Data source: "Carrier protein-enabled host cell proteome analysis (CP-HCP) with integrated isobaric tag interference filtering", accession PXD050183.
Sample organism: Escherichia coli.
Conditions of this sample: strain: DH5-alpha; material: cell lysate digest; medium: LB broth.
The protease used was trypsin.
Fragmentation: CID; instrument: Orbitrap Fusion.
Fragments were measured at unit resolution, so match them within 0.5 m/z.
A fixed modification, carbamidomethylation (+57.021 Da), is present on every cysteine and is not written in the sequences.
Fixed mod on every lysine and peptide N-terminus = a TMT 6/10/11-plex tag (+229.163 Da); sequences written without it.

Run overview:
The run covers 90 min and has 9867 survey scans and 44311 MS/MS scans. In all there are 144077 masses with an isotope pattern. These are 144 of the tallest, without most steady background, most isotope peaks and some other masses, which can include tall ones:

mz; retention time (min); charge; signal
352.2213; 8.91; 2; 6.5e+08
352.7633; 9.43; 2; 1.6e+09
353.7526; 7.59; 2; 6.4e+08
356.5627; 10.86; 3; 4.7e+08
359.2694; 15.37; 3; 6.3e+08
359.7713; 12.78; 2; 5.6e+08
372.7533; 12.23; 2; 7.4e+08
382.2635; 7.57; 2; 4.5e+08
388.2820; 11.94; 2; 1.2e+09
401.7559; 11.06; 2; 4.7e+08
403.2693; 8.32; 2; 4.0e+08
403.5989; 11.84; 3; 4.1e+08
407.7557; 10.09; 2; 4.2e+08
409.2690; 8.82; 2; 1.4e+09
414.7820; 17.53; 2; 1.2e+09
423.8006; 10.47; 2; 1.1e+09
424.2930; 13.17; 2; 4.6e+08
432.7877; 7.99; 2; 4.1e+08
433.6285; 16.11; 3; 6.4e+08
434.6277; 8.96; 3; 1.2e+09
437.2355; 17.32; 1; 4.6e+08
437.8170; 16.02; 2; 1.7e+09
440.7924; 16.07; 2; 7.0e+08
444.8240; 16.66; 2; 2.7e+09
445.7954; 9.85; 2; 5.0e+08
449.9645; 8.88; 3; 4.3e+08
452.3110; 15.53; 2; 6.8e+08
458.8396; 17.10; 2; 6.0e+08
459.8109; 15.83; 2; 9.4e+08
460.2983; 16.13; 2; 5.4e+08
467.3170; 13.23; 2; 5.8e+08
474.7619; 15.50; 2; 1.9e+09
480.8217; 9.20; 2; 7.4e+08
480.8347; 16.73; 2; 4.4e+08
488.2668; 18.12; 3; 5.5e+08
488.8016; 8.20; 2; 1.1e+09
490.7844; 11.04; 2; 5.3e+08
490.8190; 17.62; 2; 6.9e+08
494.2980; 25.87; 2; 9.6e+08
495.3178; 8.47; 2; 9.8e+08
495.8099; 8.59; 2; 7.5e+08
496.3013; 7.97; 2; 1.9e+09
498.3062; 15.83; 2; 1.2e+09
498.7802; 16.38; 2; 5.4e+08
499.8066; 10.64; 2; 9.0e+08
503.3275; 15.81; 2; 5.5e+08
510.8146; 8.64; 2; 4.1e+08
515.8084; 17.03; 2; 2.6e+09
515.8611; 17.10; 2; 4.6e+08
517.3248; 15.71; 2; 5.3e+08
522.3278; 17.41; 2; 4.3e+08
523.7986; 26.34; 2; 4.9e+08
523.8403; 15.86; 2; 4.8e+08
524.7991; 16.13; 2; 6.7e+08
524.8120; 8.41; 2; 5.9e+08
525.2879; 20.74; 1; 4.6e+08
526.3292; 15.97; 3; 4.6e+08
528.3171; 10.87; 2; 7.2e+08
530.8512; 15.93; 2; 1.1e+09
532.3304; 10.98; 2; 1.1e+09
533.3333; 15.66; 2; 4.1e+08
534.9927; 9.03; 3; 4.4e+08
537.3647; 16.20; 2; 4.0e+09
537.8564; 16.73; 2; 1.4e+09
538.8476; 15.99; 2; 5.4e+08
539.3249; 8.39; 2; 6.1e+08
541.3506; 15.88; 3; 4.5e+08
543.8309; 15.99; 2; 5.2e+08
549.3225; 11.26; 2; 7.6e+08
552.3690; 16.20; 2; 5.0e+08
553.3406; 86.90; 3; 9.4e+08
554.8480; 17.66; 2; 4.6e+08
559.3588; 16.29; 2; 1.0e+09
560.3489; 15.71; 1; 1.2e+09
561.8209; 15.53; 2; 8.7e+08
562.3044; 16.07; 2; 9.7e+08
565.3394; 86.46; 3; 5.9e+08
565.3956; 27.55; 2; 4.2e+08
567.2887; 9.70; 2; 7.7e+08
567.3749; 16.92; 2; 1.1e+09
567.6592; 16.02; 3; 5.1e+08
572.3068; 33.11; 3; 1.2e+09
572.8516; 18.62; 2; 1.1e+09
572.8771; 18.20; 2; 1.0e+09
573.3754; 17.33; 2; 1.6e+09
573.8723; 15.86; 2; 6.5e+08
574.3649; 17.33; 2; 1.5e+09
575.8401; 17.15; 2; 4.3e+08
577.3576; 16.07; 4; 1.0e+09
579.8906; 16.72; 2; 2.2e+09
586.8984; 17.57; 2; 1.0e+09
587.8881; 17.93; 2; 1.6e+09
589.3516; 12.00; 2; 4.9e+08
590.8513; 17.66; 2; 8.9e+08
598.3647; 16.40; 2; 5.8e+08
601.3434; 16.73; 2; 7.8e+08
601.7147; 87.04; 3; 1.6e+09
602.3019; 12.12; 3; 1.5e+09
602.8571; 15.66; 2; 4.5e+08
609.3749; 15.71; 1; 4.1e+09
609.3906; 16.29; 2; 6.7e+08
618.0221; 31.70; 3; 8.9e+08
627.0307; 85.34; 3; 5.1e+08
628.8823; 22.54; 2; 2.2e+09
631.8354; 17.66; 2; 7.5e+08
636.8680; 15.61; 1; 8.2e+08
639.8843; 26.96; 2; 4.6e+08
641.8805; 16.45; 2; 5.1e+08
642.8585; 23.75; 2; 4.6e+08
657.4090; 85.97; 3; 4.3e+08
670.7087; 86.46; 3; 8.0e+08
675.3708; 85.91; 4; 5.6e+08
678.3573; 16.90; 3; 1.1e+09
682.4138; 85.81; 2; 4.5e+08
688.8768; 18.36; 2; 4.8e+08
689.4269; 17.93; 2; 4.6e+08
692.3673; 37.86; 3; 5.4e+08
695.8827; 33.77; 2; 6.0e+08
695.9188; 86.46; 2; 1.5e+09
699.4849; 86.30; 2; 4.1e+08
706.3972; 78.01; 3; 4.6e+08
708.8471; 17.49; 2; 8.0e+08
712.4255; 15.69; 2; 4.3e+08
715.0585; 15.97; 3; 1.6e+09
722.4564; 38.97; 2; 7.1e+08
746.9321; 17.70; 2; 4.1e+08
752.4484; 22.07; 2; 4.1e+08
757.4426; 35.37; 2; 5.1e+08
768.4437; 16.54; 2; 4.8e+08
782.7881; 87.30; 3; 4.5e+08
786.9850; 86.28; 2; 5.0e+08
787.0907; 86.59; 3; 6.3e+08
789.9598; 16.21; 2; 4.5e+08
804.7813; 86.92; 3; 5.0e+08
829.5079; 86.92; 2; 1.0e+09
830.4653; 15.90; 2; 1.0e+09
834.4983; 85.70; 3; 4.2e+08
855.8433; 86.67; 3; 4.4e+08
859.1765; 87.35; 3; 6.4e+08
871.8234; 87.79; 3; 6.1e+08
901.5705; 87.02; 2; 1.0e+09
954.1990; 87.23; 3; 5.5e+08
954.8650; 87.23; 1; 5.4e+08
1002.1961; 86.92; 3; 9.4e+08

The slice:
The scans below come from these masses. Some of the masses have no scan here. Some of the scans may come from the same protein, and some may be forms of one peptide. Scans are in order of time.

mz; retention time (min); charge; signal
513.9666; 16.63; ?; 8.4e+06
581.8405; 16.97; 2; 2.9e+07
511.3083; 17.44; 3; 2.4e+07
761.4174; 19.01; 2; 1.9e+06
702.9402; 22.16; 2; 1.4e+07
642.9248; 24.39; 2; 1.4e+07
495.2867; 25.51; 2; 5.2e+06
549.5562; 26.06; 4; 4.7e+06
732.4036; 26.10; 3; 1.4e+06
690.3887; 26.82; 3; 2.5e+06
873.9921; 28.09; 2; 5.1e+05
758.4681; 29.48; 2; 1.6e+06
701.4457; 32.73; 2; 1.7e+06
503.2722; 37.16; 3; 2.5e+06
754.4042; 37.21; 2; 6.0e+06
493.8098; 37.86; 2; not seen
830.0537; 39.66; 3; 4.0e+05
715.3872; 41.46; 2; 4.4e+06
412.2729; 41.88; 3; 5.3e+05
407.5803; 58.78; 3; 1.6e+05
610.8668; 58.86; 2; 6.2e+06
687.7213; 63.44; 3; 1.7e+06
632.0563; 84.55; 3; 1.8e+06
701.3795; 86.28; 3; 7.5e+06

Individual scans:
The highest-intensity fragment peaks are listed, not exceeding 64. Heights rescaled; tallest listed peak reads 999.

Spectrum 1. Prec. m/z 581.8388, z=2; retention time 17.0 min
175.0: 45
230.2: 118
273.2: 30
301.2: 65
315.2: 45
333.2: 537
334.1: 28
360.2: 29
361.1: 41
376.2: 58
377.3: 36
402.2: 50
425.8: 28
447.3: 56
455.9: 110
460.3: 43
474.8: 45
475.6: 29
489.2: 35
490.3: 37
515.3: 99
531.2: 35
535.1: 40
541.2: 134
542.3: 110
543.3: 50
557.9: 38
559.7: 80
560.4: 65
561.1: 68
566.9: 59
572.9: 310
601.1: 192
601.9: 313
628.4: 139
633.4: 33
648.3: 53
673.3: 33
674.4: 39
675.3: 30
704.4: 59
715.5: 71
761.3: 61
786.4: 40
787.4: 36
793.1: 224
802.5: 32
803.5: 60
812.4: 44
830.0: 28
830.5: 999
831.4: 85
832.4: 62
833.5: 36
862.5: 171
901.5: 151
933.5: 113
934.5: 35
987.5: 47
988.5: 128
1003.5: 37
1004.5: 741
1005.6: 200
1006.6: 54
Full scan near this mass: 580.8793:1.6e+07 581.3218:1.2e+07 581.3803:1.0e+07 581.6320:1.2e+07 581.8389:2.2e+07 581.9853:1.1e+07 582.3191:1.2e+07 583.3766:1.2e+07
Candidate: ATLLSDASR - 99%
From: Uncharacterized lipoprotein YbjP (ybjP, P75818)
Fragment ions: 830.5 b6 | 333.2 y3 | 572.9 p-H2O(2+) | 862.5 y8 | 901.5 b7 | 628.4 b4 | 988.5 b8 | 515.3 b3 | 831.4 b6 13C | 715.5 b5 | 301.2 b1 | 761.3 y7 | 648.3 y6 | 402.2 b2 | 175.0 y1 | 315.2 y3-H2O | 812.4 b6-H2O | 535.1 y5 | 802.5 a6 | 273.2 a1

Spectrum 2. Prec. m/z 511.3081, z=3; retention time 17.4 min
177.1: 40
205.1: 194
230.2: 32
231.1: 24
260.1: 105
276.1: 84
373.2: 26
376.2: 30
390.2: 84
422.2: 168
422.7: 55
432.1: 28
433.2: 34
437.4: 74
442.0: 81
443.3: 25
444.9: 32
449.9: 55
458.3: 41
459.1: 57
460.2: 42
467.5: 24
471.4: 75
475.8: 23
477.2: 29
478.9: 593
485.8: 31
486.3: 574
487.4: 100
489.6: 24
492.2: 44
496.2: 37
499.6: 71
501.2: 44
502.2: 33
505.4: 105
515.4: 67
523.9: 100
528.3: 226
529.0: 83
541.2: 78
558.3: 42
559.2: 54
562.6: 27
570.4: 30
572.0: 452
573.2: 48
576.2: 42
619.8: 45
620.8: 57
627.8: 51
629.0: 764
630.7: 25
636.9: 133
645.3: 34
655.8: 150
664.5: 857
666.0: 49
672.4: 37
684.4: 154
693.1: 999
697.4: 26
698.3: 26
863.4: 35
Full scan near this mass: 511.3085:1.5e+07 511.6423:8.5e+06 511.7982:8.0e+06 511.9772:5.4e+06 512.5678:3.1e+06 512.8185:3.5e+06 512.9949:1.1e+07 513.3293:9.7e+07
Candidate: none found

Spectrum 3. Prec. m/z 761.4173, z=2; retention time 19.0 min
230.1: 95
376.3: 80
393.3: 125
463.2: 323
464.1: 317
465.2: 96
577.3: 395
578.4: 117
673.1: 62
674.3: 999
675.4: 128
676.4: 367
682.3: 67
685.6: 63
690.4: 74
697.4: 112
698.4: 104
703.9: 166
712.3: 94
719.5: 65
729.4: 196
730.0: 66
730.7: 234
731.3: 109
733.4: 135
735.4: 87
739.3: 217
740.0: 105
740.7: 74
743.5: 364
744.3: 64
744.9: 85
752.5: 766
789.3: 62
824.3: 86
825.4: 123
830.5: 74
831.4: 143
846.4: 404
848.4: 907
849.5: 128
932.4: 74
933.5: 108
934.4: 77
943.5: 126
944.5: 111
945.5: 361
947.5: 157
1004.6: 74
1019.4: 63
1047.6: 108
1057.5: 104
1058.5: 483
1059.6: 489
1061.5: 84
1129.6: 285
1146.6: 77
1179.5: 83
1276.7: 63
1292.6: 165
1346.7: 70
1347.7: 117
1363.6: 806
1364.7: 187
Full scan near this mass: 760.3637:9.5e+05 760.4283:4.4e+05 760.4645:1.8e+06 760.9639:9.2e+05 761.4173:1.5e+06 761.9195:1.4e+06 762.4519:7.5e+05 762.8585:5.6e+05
Candidate: YALVGDVGGTNAR - 99%
From: Glucokinase (glk, P0A6V9)
Fragment ions: 674.3 y7 | 848.4 b6 | 752.5 p-H2O(2+) | 1058.5 y11 | 846.4 y9 | 577.3 b3 | 676.4 b4 | 945.5 y10 | 1129.6 y12 | 947.5 b7 | 733.4 b5 | 849.5 b6 13C | 675.4 y7 13C | 393.3 b1 | 578.4 b3 13C | 1347.7 b12 | 1061.5 b9 | 1004.6 b8 | 830.5 b6-H2O | 1276.7 b11 | 789.3 y8

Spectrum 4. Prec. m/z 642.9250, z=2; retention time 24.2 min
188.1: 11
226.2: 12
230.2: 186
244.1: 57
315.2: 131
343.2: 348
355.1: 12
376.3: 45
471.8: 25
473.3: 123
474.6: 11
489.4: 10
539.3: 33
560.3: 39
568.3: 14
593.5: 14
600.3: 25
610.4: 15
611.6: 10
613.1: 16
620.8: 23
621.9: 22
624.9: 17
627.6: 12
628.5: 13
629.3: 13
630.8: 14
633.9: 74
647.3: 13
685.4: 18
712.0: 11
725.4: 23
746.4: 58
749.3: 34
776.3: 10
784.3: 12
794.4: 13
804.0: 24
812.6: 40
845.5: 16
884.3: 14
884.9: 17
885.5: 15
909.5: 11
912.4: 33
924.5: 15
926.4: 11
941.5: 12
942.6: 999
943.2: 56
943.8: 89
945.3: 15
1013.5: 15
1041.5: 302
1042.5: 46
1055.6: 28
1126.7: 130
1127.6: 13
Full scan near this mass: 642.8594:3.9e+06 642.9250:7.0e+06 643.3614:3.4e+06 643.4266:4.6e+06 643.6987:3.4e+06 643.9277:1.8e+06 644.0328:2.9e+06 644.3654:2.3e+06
Candidate: IPVVSSPK - 99%
From: Glutamine synthetase (glnA, P0A9C7)
Fragment ions: 942.6 y7 | 343.2 b1 | 315.2 a1 | 473.3 y2 | 633.9 p-H2O(2+) | 746.4 y5 | 376.3 y1 | 812.6 b6 | 560.3 y3 | 539.3 b3 | 471.8 y7(2+) | 725.4 b5

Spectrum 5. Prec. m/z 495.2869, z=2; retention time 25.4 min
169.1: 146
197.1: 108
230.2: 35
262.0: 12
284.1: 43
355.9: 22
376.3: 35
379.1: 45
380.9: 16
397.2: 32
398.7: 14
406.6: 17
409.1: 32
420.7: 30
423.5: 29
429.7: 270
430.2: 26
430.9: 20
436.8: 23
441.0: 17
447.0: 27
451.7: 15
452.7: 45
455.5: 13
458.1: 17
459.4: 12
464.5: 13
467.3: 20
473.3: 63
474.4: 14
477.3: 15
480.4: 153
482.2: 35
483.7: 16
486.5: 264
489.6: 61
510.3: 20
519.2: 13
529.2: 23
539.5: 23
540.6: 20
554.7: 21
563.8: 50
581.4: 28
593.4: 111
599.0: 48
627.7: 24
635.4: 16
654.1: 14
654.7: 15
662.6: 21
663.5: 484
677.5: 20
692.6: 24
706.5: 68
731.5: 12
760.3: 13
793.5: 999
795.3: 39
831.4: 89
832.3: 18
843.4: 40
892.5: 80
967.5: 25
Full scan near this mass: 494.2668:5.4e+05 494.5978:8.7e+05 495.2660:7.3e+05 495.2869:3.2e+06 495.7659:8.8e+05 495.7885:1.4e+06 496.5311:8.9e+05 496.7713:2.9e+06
Candidate: no peptide assigned

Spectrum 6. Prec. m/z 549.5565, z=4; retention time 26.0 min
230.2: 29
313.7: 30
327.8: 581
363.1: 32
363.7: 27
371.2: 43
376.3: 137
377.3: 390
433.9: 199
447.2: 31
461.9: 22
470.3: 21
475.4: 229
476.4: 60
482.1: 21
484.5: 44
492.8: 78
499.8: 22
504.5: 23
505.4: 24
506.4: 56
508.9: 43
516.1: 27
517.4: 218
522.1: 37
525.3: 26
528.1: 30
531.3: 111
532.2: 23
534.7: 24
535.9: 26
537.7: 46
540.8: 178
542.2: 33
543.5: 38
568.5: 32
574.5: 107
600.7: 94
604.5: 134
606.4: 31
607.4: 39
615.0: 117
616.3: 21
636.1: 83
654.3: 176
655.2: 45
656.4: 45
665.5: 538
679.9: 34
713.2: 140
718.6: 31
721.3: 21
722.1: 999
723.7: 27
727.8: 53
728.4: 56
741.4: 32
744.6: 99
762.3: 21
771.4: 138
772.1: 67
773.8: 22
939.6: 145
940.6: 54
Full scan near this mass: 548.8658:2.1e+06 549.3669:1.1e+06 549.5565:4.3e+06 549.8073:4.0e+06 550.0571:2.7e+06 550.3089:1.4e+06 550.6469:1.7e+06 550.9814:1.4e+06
Candidate: SAEHVLTMLNEHEVK - 99%
From: Glutamine synthetase (glnA, P0A9C7)
Fragment ions: 722.1 y10(2+) | 327.8 b4(2+) | 665.5 y9(2+) | 377.3 b5(2+) | 475.4 y2 | 517.4 b3 | 433.9 b6(2+) | 654.3 b4 | 771.4 y11(2+) | 376.3 y1 | 604.5 y3 | 615.0 y8(2+) | 531.3 b12(3+) | 574.5 b13(3+) | 476.4 y2 13C | 655.2 b4 13C | 741.4 y4

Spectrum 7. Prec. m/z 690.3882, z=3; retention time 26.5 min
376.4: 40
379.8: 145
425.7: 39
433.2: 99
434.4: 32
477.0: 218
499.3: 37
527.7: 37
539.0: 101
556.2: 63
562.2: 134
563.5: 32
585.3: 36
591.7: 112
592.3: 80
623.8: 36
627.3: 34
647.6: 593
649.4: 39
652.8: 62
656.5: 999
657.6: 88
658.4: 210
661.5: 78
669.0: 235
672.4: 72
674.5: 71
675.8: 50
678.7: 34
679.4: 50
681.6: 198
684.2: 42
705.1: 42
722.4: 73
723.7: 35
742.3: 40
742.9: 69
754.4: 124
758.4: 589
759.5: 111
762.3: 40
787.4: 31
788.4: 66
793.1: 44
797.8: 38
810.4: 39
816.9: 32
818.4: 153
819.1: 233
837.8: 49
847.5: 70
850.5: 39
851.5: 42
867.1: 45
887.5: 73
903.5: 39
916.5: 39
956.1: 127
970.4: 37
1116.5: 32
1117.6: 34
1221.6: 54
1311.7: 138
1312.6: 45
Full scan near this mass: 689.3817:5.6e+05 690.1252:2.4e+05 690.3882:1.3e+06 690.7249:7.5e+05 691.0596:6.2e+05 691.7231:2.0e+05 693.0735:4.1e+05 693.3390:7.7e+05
Candidate: EHLIQFGGAEPVEGK - 99%
From: Glucokinase (glk, P0A6V9)
Fragment ions: 656.5 b10(2+) | 647.6 b10-H2O(2+) | 758.4 y5 | 819.1 b13(2+) | 379.8 y5(2+) | 1311.7 b10 | 562.2 y3 | 754.4 b12(2+) | 591.7 b9(2+) | 759.5 y5 13C | 433.2 y2 | 661.5 y4 | 887.5 y6 | 722.4 b4 | 674.5 y11(2+) | 556.2 b8(2+) | 1312.6 b10 13C | 850.5 b5 | 434.4 y2 13C | 787.4 y13(2+)

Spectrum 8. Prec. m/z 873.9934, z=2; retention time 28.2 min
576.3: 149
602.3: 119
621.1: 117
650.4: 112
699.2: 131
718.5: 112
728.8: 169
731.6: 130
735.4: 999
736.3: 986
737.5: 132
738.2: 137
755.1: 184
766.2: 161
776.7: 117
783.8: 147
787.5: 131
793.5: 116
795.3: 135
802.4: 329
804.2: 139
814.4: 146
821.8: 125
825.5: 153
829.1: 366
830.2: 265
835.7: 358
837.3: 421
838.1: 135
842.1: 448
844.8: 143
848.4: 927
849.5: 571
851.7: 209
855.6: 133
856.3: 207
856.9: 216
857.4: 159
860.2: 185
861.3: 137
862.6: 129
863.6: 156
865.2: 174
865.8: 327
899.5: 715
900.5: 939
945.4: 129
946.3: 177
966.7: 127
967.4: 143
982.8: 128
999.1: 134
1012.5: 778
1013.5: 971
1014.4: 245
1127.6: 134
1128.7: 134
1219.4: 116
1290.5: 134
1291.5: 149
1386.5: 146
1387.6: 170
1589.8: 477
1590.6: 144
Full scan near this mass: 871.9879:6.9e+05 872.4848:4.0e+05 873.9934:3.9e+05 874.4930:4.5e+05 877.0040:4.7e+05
Candidate: NLYDLPPEEAK - 99%
From: Glutamine synthetase (glnA, P0A9C7)
Fragment ions: 735.4 b4 | 848.4 b5 | 1012.5 y7 | 899.5 y6 | 849.5 b5 13C | 802.4 y5 | 865.8 p-NH3(2+) | 865.2 p-H2O(2+) | 576.3 y3 | 1290.5 y9 | 1127.6 y8 | 945.4 b6 | 602.3 b3-H2O

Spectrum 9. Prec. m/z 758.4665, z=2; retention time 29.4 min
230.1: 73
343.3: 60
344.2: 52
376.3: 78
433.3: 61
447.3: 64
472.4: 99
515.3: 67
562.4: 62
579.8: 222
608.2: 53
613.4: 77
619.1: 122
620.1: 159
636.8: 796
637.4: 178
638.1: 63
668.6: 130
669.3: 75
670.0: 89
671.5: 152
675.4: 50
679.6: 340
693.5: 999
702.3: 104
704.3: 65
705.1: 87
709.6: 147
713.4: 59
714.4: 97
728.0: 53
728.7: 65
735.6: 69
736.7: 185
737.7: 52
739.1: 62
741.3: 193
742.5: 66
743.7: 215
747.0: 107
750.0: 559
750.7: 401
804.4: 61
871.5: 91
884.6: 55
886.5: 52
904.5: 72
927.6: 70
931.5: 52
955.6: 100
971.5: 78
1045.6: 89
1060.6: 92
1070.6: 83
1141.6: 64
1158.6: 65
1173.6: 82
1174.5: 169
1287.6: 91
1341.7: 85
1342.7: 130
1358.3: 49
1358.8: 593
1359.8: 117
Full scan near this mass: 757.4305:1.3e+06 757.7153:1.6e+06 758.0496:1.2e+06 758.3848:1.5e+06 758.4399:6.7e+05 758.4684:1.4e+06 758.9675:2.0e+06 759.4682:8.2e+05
Candidate: NLGVEEVVAK - 80%
From: Putative monooxygenase YdhR (ydhR, P0ACX3), if the peptide is right
Fragment ions: 714.4 a5 | 871.5 b6 | 376.3 y1 | 613.4 b4 | 447.3 y2 | 886.5 y6-NH3

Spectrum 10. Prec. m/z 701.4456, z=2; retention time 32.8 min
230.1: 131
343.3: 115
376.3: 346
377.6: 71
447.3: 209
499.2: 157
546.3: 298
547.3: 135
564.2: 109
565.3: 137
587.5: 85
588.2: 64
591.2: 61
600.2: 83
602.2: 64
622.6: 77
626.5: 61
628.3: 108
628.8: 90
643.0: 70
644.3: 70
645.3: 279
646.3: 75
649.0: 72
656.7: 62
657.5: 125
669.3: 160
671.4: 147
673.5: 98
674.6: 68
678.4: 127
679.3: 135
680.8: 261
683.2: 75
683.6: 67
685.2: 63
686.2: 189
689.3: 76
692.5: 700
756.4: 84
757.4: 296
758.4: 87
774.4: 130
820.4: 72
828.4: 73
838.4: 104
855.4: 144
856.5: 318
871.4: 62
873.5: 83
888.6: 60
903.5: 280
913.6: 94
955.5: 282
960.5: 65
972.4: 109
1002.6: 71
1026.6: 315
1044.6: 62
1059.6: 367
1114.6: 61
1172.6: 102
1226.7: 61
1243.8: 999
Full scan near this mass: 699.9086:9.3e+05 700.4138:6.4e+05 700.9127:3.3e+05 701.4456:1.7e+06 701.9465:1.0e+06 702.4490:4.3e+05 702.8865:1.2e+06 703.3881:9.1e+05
Candidate: LGVEEVVAK - 99%
From: Putative monooxygenase YdhR (ydhR, P0ACX3)
Fragment ions: 692.5 p-H2O(2+) | 1059.6 y8 | 376.3 y1 | 856.5 b6 | 1026.6 b8 | 546.3 y3 | 757.4 b5 | 955.5 b7 | 903.5 y6 | 645.3 y4 | 447.3 y2 | 499.2 b3 | 547.3 y3 13C | 774.4 y5 | 343.3 b1 | 628.3 b4 | 838.4 b6-H2O | 758.4 b5 13C | 756.4 y5-H2O | 646.3 y4 13C | 828.4 a6 | 1002.6 y7

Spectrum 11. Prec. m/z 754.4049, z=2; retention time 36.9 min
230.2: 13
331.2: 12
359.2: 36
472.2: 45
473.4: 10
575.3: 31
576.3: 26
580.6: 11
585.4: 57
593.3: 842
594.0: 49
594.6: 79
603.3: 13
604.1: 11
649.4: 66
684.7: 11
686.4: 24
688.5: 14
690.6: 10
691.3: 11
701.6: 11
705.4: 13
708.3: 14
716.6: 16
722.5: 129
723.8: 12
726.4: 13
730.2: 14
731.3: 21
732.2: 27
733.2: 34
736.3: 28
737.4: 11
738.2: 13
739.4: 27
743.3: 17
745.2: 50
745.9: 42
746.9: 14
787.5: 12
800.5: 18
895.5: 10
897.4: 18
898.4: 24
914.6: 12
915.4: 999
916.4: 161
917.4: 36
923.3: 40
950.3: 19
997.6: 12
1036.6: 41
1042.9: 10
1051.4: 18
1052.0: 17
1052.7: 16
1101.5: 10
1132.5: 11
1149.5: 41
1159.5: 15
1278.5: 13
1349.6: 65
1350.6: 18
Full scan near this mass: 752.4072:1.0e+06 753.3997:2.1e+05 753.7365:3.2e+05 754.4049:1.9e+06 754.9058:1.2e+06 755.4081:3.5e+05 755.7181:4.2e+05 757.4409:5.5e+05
Candidate: ELLTNDPFSSR - 99%
From: Uncharacterized lipoprotein YbjP (ybjP, P75818)
Fragment ions: 915.4 b6 | 593.3 y5 | 916.4 b6 13C | 585.4 b3 | 472.2 b2 | 1036.6 y9 | 1149.5 y10 | 923.3 y8 | 359.2 b1 | 686.4 b4 | 898.4 b6-NH3

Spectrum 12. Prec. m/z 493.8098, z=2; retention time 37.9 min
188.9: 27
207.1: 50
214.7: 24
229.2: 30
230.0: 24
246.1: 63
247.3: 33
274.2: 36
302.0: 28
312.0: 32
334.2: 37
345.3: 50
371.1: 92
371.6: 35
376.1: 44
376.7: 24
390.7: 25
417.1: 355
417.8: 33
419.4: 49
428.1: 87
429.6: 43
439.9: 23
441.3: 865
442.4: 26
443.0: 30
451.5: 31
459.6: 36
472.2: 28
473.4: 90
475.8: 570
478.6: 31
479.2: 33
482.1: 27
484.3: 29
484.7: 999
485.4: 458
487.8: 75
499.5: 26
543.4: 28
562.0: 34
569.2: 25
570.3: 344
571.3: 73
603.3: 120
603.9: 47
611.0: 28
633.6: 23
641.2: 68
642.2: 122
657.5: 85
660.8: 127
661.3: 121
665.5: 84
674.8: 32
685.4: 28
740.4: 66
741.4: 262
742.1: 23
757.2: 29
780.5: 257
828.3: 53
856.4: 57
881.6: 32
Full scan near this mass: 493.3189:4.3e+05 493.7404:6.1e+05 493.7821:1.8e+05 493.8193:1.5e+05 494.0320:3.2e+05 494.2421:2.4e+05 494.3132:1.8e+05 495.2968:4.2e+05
Candidate: none found

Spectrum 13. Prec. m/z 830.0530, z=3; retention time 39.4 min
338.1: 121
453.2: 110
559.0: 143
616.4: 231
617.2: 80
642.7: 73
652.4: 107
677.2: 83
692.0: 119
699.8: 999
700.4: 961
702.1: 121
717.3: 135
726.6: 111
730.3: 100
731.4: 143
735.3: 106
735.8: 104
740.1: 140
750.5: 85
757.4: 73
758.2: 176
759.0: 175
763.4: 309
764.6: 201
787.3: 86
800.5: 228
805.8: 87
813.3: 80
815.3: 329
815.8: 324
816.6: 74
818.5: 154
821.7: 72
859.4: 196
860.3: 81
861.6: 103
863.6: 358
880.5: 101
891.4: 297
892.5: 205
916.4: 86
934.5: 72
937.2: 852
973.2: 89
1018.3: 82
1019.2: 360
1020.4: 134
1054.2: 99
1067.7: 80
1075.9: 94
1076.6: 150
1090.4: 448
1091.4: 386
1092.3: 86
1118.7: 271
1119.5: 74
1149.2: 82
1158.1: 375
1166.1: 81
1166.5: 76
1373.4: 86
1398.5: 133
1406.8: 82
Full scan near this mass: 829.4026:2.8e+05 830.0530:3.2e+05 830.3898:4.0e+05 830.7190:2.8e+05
Candidate: SGPCVEGGPDNVAQQFYDYR - 99%
From: Uncharacterized lipoprotein YbjP (ybjP, P75818)
Fragment ions: 699.8 b12(2+) | 937.2 b16(2+) | 1090.4 y8 | 1091.4 y8 13C | 863.6 b15(2+) | 815.3 y14(2+) | 763.4 y5 | 891.4 y6 | 616.4 y4 | 892.5 y6 13C | 859.4 b6 | 758.2 y12(2+) | 1398.5 b12 | 338.1 y2 | 726.6 b13-H2O(2+) | 453.2 y3 | 652.4 y10(2+) | 735.3 b13(2+) | 730.3 b5 | 1075.9 b18(2+) | 787.3 y13(2+) | 916.4 b7 | 860.3 b6 13C | 617.2 y4 13C

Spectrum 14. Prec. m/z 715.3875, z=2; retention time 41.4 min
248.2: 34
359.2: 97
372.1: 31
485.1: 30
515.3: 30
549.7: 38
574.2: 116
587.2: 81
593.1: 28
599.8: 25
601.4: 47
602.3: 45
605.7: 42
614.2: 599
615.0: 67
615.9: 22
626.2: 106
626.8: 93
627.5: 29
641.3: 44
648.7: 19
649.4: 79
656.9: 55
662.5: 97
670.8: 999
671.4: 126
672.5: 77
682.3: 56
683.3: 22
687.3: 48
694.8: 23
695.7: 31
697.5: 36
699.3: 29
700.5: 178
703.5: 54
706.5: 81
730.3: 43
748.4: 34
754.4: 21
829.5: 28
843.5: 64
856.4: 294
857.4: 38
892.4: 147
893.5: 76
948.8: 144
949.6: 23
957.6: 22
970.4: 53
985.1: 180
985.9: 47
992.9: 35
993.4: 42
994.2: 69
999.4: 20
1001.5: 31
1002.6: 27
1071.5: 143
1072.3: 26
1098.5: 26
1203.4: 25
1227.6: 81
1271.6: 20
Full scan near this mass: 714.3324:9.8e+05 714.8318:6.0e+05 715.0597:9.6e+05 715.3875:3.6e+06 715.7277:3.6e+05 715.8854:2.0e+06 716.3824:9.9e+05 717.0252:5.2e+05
Candidate: EPMIGVNQELA - 99%
From: Alpha-S1-casein (CSN1S1, P02662, Bos taurus), a common contaminant
Fragment ions: 856.4 b6 | 700.5 b4 | 1071.5 y10 | 574.2 y5 | 359.2 b1 | 1227.6 b9 | 587.2 b3 | 706.5 p-H2O(2+) | 843.5 y8 | 682.3 b4-H2O | 970.4 b7 | 730.3 y7 | 857.4 b6 13C | 1098.5 b8 | 1072.3 y10 13C

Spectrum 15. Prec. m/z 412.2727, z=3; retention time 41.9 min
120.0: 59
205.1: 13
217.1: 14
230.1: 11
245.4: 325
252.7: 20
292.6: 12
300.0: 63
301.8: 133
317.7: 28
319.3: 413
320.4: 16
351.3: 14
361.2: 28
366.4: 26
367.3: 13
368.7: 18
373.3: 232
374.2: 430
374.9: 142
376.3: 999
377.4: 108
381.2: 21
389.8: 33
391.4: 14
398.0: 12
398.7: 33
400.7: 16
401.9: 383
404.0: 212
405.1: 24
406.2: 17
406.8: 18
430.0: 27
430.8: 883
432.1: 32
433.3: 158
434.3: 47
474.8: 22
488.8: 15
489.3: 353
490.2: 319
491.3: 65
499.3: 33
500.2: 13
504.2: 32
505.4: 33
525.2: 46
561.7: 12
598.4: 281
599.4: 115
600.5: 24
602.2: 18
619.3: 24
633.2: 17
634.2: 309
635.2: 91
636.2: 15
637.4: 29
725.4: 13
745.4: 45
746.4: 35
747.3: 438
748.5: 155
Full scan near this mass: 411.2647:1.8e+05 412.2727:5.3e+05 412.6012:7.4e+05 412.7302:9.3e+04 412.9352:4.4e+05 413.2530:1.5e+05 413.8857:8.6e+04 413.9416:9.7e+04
Candidate: VGIVFGGK - 95%
From: D-alanine--D-alanine ligase A (ddlA, P0A6J9)
Fragment ions: 376.3 y1 | 319.3 y4(2+) | 401.9 b6(2+) | 598.4 b4 | 373.3 b5(2+) | 433.3 y2 | 599.4 b4 13C | 377.4 y1 13C | 120.0 imm F | 434.3 y2 13C | 745.4 b5 | 499.3 b3 | 637.4 y4 | 500.2 b3 13C

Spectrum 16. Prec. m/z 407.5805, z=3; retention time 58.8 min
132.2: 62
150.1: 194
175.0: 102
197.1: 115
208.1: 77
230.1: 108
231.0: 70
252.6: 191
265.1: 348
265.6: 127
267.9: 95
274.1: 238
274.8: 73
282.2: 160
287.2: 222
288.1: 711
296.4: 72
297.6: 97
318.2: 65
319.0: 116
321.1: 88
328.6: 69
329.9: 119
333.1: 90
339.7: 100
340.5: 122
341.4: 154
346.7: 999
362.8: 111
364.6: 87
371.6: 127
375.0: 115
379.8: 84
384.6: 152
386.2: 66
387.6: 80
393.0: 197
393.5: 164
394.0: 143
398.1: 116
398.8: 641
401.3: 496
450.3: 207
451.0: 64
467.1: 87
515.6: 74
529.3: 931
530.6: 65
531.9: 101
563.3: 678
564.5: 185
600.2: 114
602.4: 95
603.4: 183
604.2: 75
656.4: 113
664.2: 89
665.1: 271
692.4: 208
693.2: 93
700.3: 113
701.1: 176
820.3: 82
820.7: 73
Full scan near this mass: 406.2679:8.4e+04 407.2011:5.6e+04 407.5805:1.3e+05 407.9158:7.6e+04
Candidate: GYLEQLLR - 99%
From: Alpha-S1-casein (CSN1S1, P02662, Bos taurus), a common contaminant
Fragment ions: 346.7 b4(2+) | 529.3 y4 | 288.1 y2 | 563.3 b3 | 401.3 y3 | 265.1 y4(2+) | 287.2 b1 | 692.4 b4 | 450.3 b2 | 564.5 b3 13C | 329.9 y5(2+) | 175.0 y1 | 693.2 b4 13C | 386.2 y6(2+)

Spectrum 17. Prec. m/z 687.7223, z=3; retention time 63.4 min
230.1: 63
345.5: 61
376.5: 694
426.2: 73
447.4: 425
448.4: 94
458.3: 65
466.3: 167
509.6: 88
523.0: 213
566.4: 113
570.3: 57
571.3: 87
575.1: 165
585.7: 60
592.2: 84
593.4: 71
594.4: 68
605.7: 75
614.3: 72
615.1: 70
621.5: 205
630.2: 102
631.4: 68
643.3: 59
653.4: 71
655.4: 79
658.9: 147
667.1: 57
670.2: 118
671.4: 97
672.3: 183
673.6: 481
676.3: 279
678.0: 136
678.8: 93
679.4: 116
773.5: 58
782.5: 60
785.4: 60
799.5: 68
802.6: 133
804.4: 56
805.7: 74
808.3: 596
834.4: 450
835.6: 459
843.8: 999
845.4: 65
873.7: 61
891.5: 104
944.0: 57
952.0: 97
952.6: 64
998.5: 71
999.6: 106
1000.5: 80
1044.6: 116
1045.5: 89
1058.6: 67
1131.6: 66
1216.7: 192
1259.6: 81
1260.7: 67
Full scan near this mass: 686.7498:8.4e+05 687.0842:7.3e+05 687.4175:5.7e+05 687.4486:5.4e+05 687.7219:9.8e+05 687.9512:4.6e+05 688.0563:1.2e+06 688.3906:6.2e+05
Candidate: FDVNEPLSQINQAK - 99%
From: Putative monooxygenase YdhR (ydhR, P0ACX3)
Fragment ions: 843.8 b13(2+) | 376.5 y1 | 808.3 b12(2+) | 834.4 b5 | 447.4 y2 | 523.0 b7(2+) | 621.5 b9-H2O(2+) | 672.3 y4-NH3 | 466.3 b6(2+) or y6(2+) | 678.0 b10-H2O(2+) | 802.6 y5 | 1044.6 b7 | 679.4 y10(2+) | 630.2 b9(2+) | 448.4 y2 13C | 1045.5 b7 13C | 509.6 y7(2+) | 1259.6 b9 | 614.3 y9(2+) | 1260.7 b9 13C | 1131.6 b8 | 345.5 y4(2+)

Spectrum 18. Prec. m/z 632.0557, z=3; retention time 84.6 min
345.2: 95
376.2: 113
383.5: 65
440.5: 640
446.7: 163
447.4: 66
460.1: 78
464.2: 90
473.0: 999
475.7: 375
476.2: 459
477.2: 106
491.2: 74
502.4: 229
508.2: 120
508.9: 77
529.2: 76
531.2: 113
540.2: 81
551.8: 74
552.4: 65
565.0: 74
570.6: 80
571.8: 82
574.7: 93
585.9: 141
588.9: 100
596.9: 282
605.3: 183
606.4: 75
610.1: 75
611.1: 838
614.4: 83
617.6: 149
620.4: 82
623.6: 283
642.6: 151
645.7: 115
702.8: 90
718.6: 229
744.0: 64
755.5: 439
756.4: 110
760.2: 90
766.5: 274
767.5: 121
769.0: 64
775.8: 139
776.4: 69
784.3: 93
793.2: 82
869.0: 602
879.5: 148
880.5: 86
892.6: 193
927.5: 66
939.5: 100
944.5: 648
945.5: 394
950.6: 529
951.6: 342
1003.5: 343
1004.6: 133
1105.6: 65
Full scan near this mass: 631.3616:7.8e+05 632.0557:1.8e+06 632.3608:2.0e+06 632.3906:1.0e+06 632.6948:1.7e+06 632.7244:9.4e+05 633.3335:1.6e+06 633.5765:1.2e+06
Candidate: VVVPAAIAPEINDK - 99%
From: D-alanine--D-alanine ligase A (ddlA, P0A6J9)
Fragment ions: 473.0 y6(2+) | 944.5 y6 | 440.5 b7(2+) | 950.6 b8 | 476.2 b8(2+) | 945.5 y6 13C | 951.6 b8 13C | 766.5 b6 | 605.3 y3 | 879.5 b7 | 767.5 b6 13C | 508.2 y7(2+) | 645.7 b11(2+) | 376.2 y1 | 588.9 b10(2+) | 760.2 b13(2+) | 880.5 b7 13C | 491.2 y2 | 565.0 y8(2+) | 927.5 y6-NH3

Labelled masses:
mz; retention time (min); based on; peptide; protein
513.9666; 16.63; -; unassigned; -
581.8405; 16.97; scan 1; ATLLSDASR; ybjP
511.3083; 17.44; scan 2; unassigned; -
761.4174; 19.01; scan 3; YALVGDVGGTNAR; glk
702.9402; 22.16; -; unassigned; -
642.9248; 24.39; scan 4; IPVVSSPK; glnA
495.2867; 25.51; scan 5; unassigned; -
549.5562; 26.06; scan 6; SAEHVLTMLNEHEVK; glnA
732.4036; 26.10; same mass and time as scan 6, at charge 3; SAEHVLTMLNEHEVK; glnA
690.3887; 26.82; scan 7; EHLIQFGGAEPVEGK; glk
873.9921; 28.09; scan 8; NLYDLPPEEAK; glnA
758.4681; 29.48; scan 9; NLGVEEVVAK (uncertain); ydhR, if the peptide is right
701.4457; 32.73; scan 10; LGVEEVVAK; ydhR
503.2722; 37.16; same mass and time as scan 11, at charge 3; ELLTNDPFSSR; ybjP
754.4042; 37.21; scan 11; ELLTNDPFSSR; ybjP
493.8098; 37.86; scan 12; unassigned; -
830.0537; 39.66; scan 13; SGPCVEGGPDNVAQQFYDYR; ybjP
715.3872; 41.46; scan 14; EPMIGVNQELA; CSN1S1 of Bos taurus, a contaminant
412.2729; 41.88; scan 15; VGIVFGGK; ddlA
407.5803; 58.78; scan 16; GYLEQLLR; CSN1S1 of Bos taurus, a contaminant
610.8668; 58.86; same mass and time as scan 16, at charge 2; GYLEQLLR; CSN1S1 of Bos taurus, a contaminant
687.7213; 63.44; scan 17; FDVNEPLSQINQAK; ydhR
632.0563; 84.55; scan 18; VVVPAAIAPEINDK; ddlA
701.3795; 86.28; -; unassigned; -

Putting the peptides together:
- Scans 1, 11 and 13: 3 peptides of Uncharacterized lipoprotein YbjP (ybjP, P75818). These scans cover residues 33-52, 72-80 and 86-96 of its 171 residues.
- Scans 3 and 7: 2 peptides of Glucokinase (glk, P0A6V9). These scans cover residues 4-16 and 114-128 of its 321 residues.
- Scans 4, 6 and 8: 3 peptides of Glutamine synthetase (glnA, P0A9C7). These scans cover residues 2-16, 346-353 and 396-406 of its 469 residues.
- Scans 10 and 17: 2 peptides of Putative monooxygenase YdhR (ydhR, P0ACX3). These scans cover residues 76-84 and 86-99 of its 101 residues. Scan 9 may belong here too.
- Scans 14 and 16: 2 peptides of Alpha-S1-casein (CSN1S1, P02662, Bos taurus), a common contaminant. These scans cover residues 108-115 and 148-158 of its 214 residues.
- Scans 15 and 18: 2 peptides of D-alanine--D-alanine ligase A (ddlA, P0A6J9). These scans cover residues 6-13 and 268-281 of its 364 residues.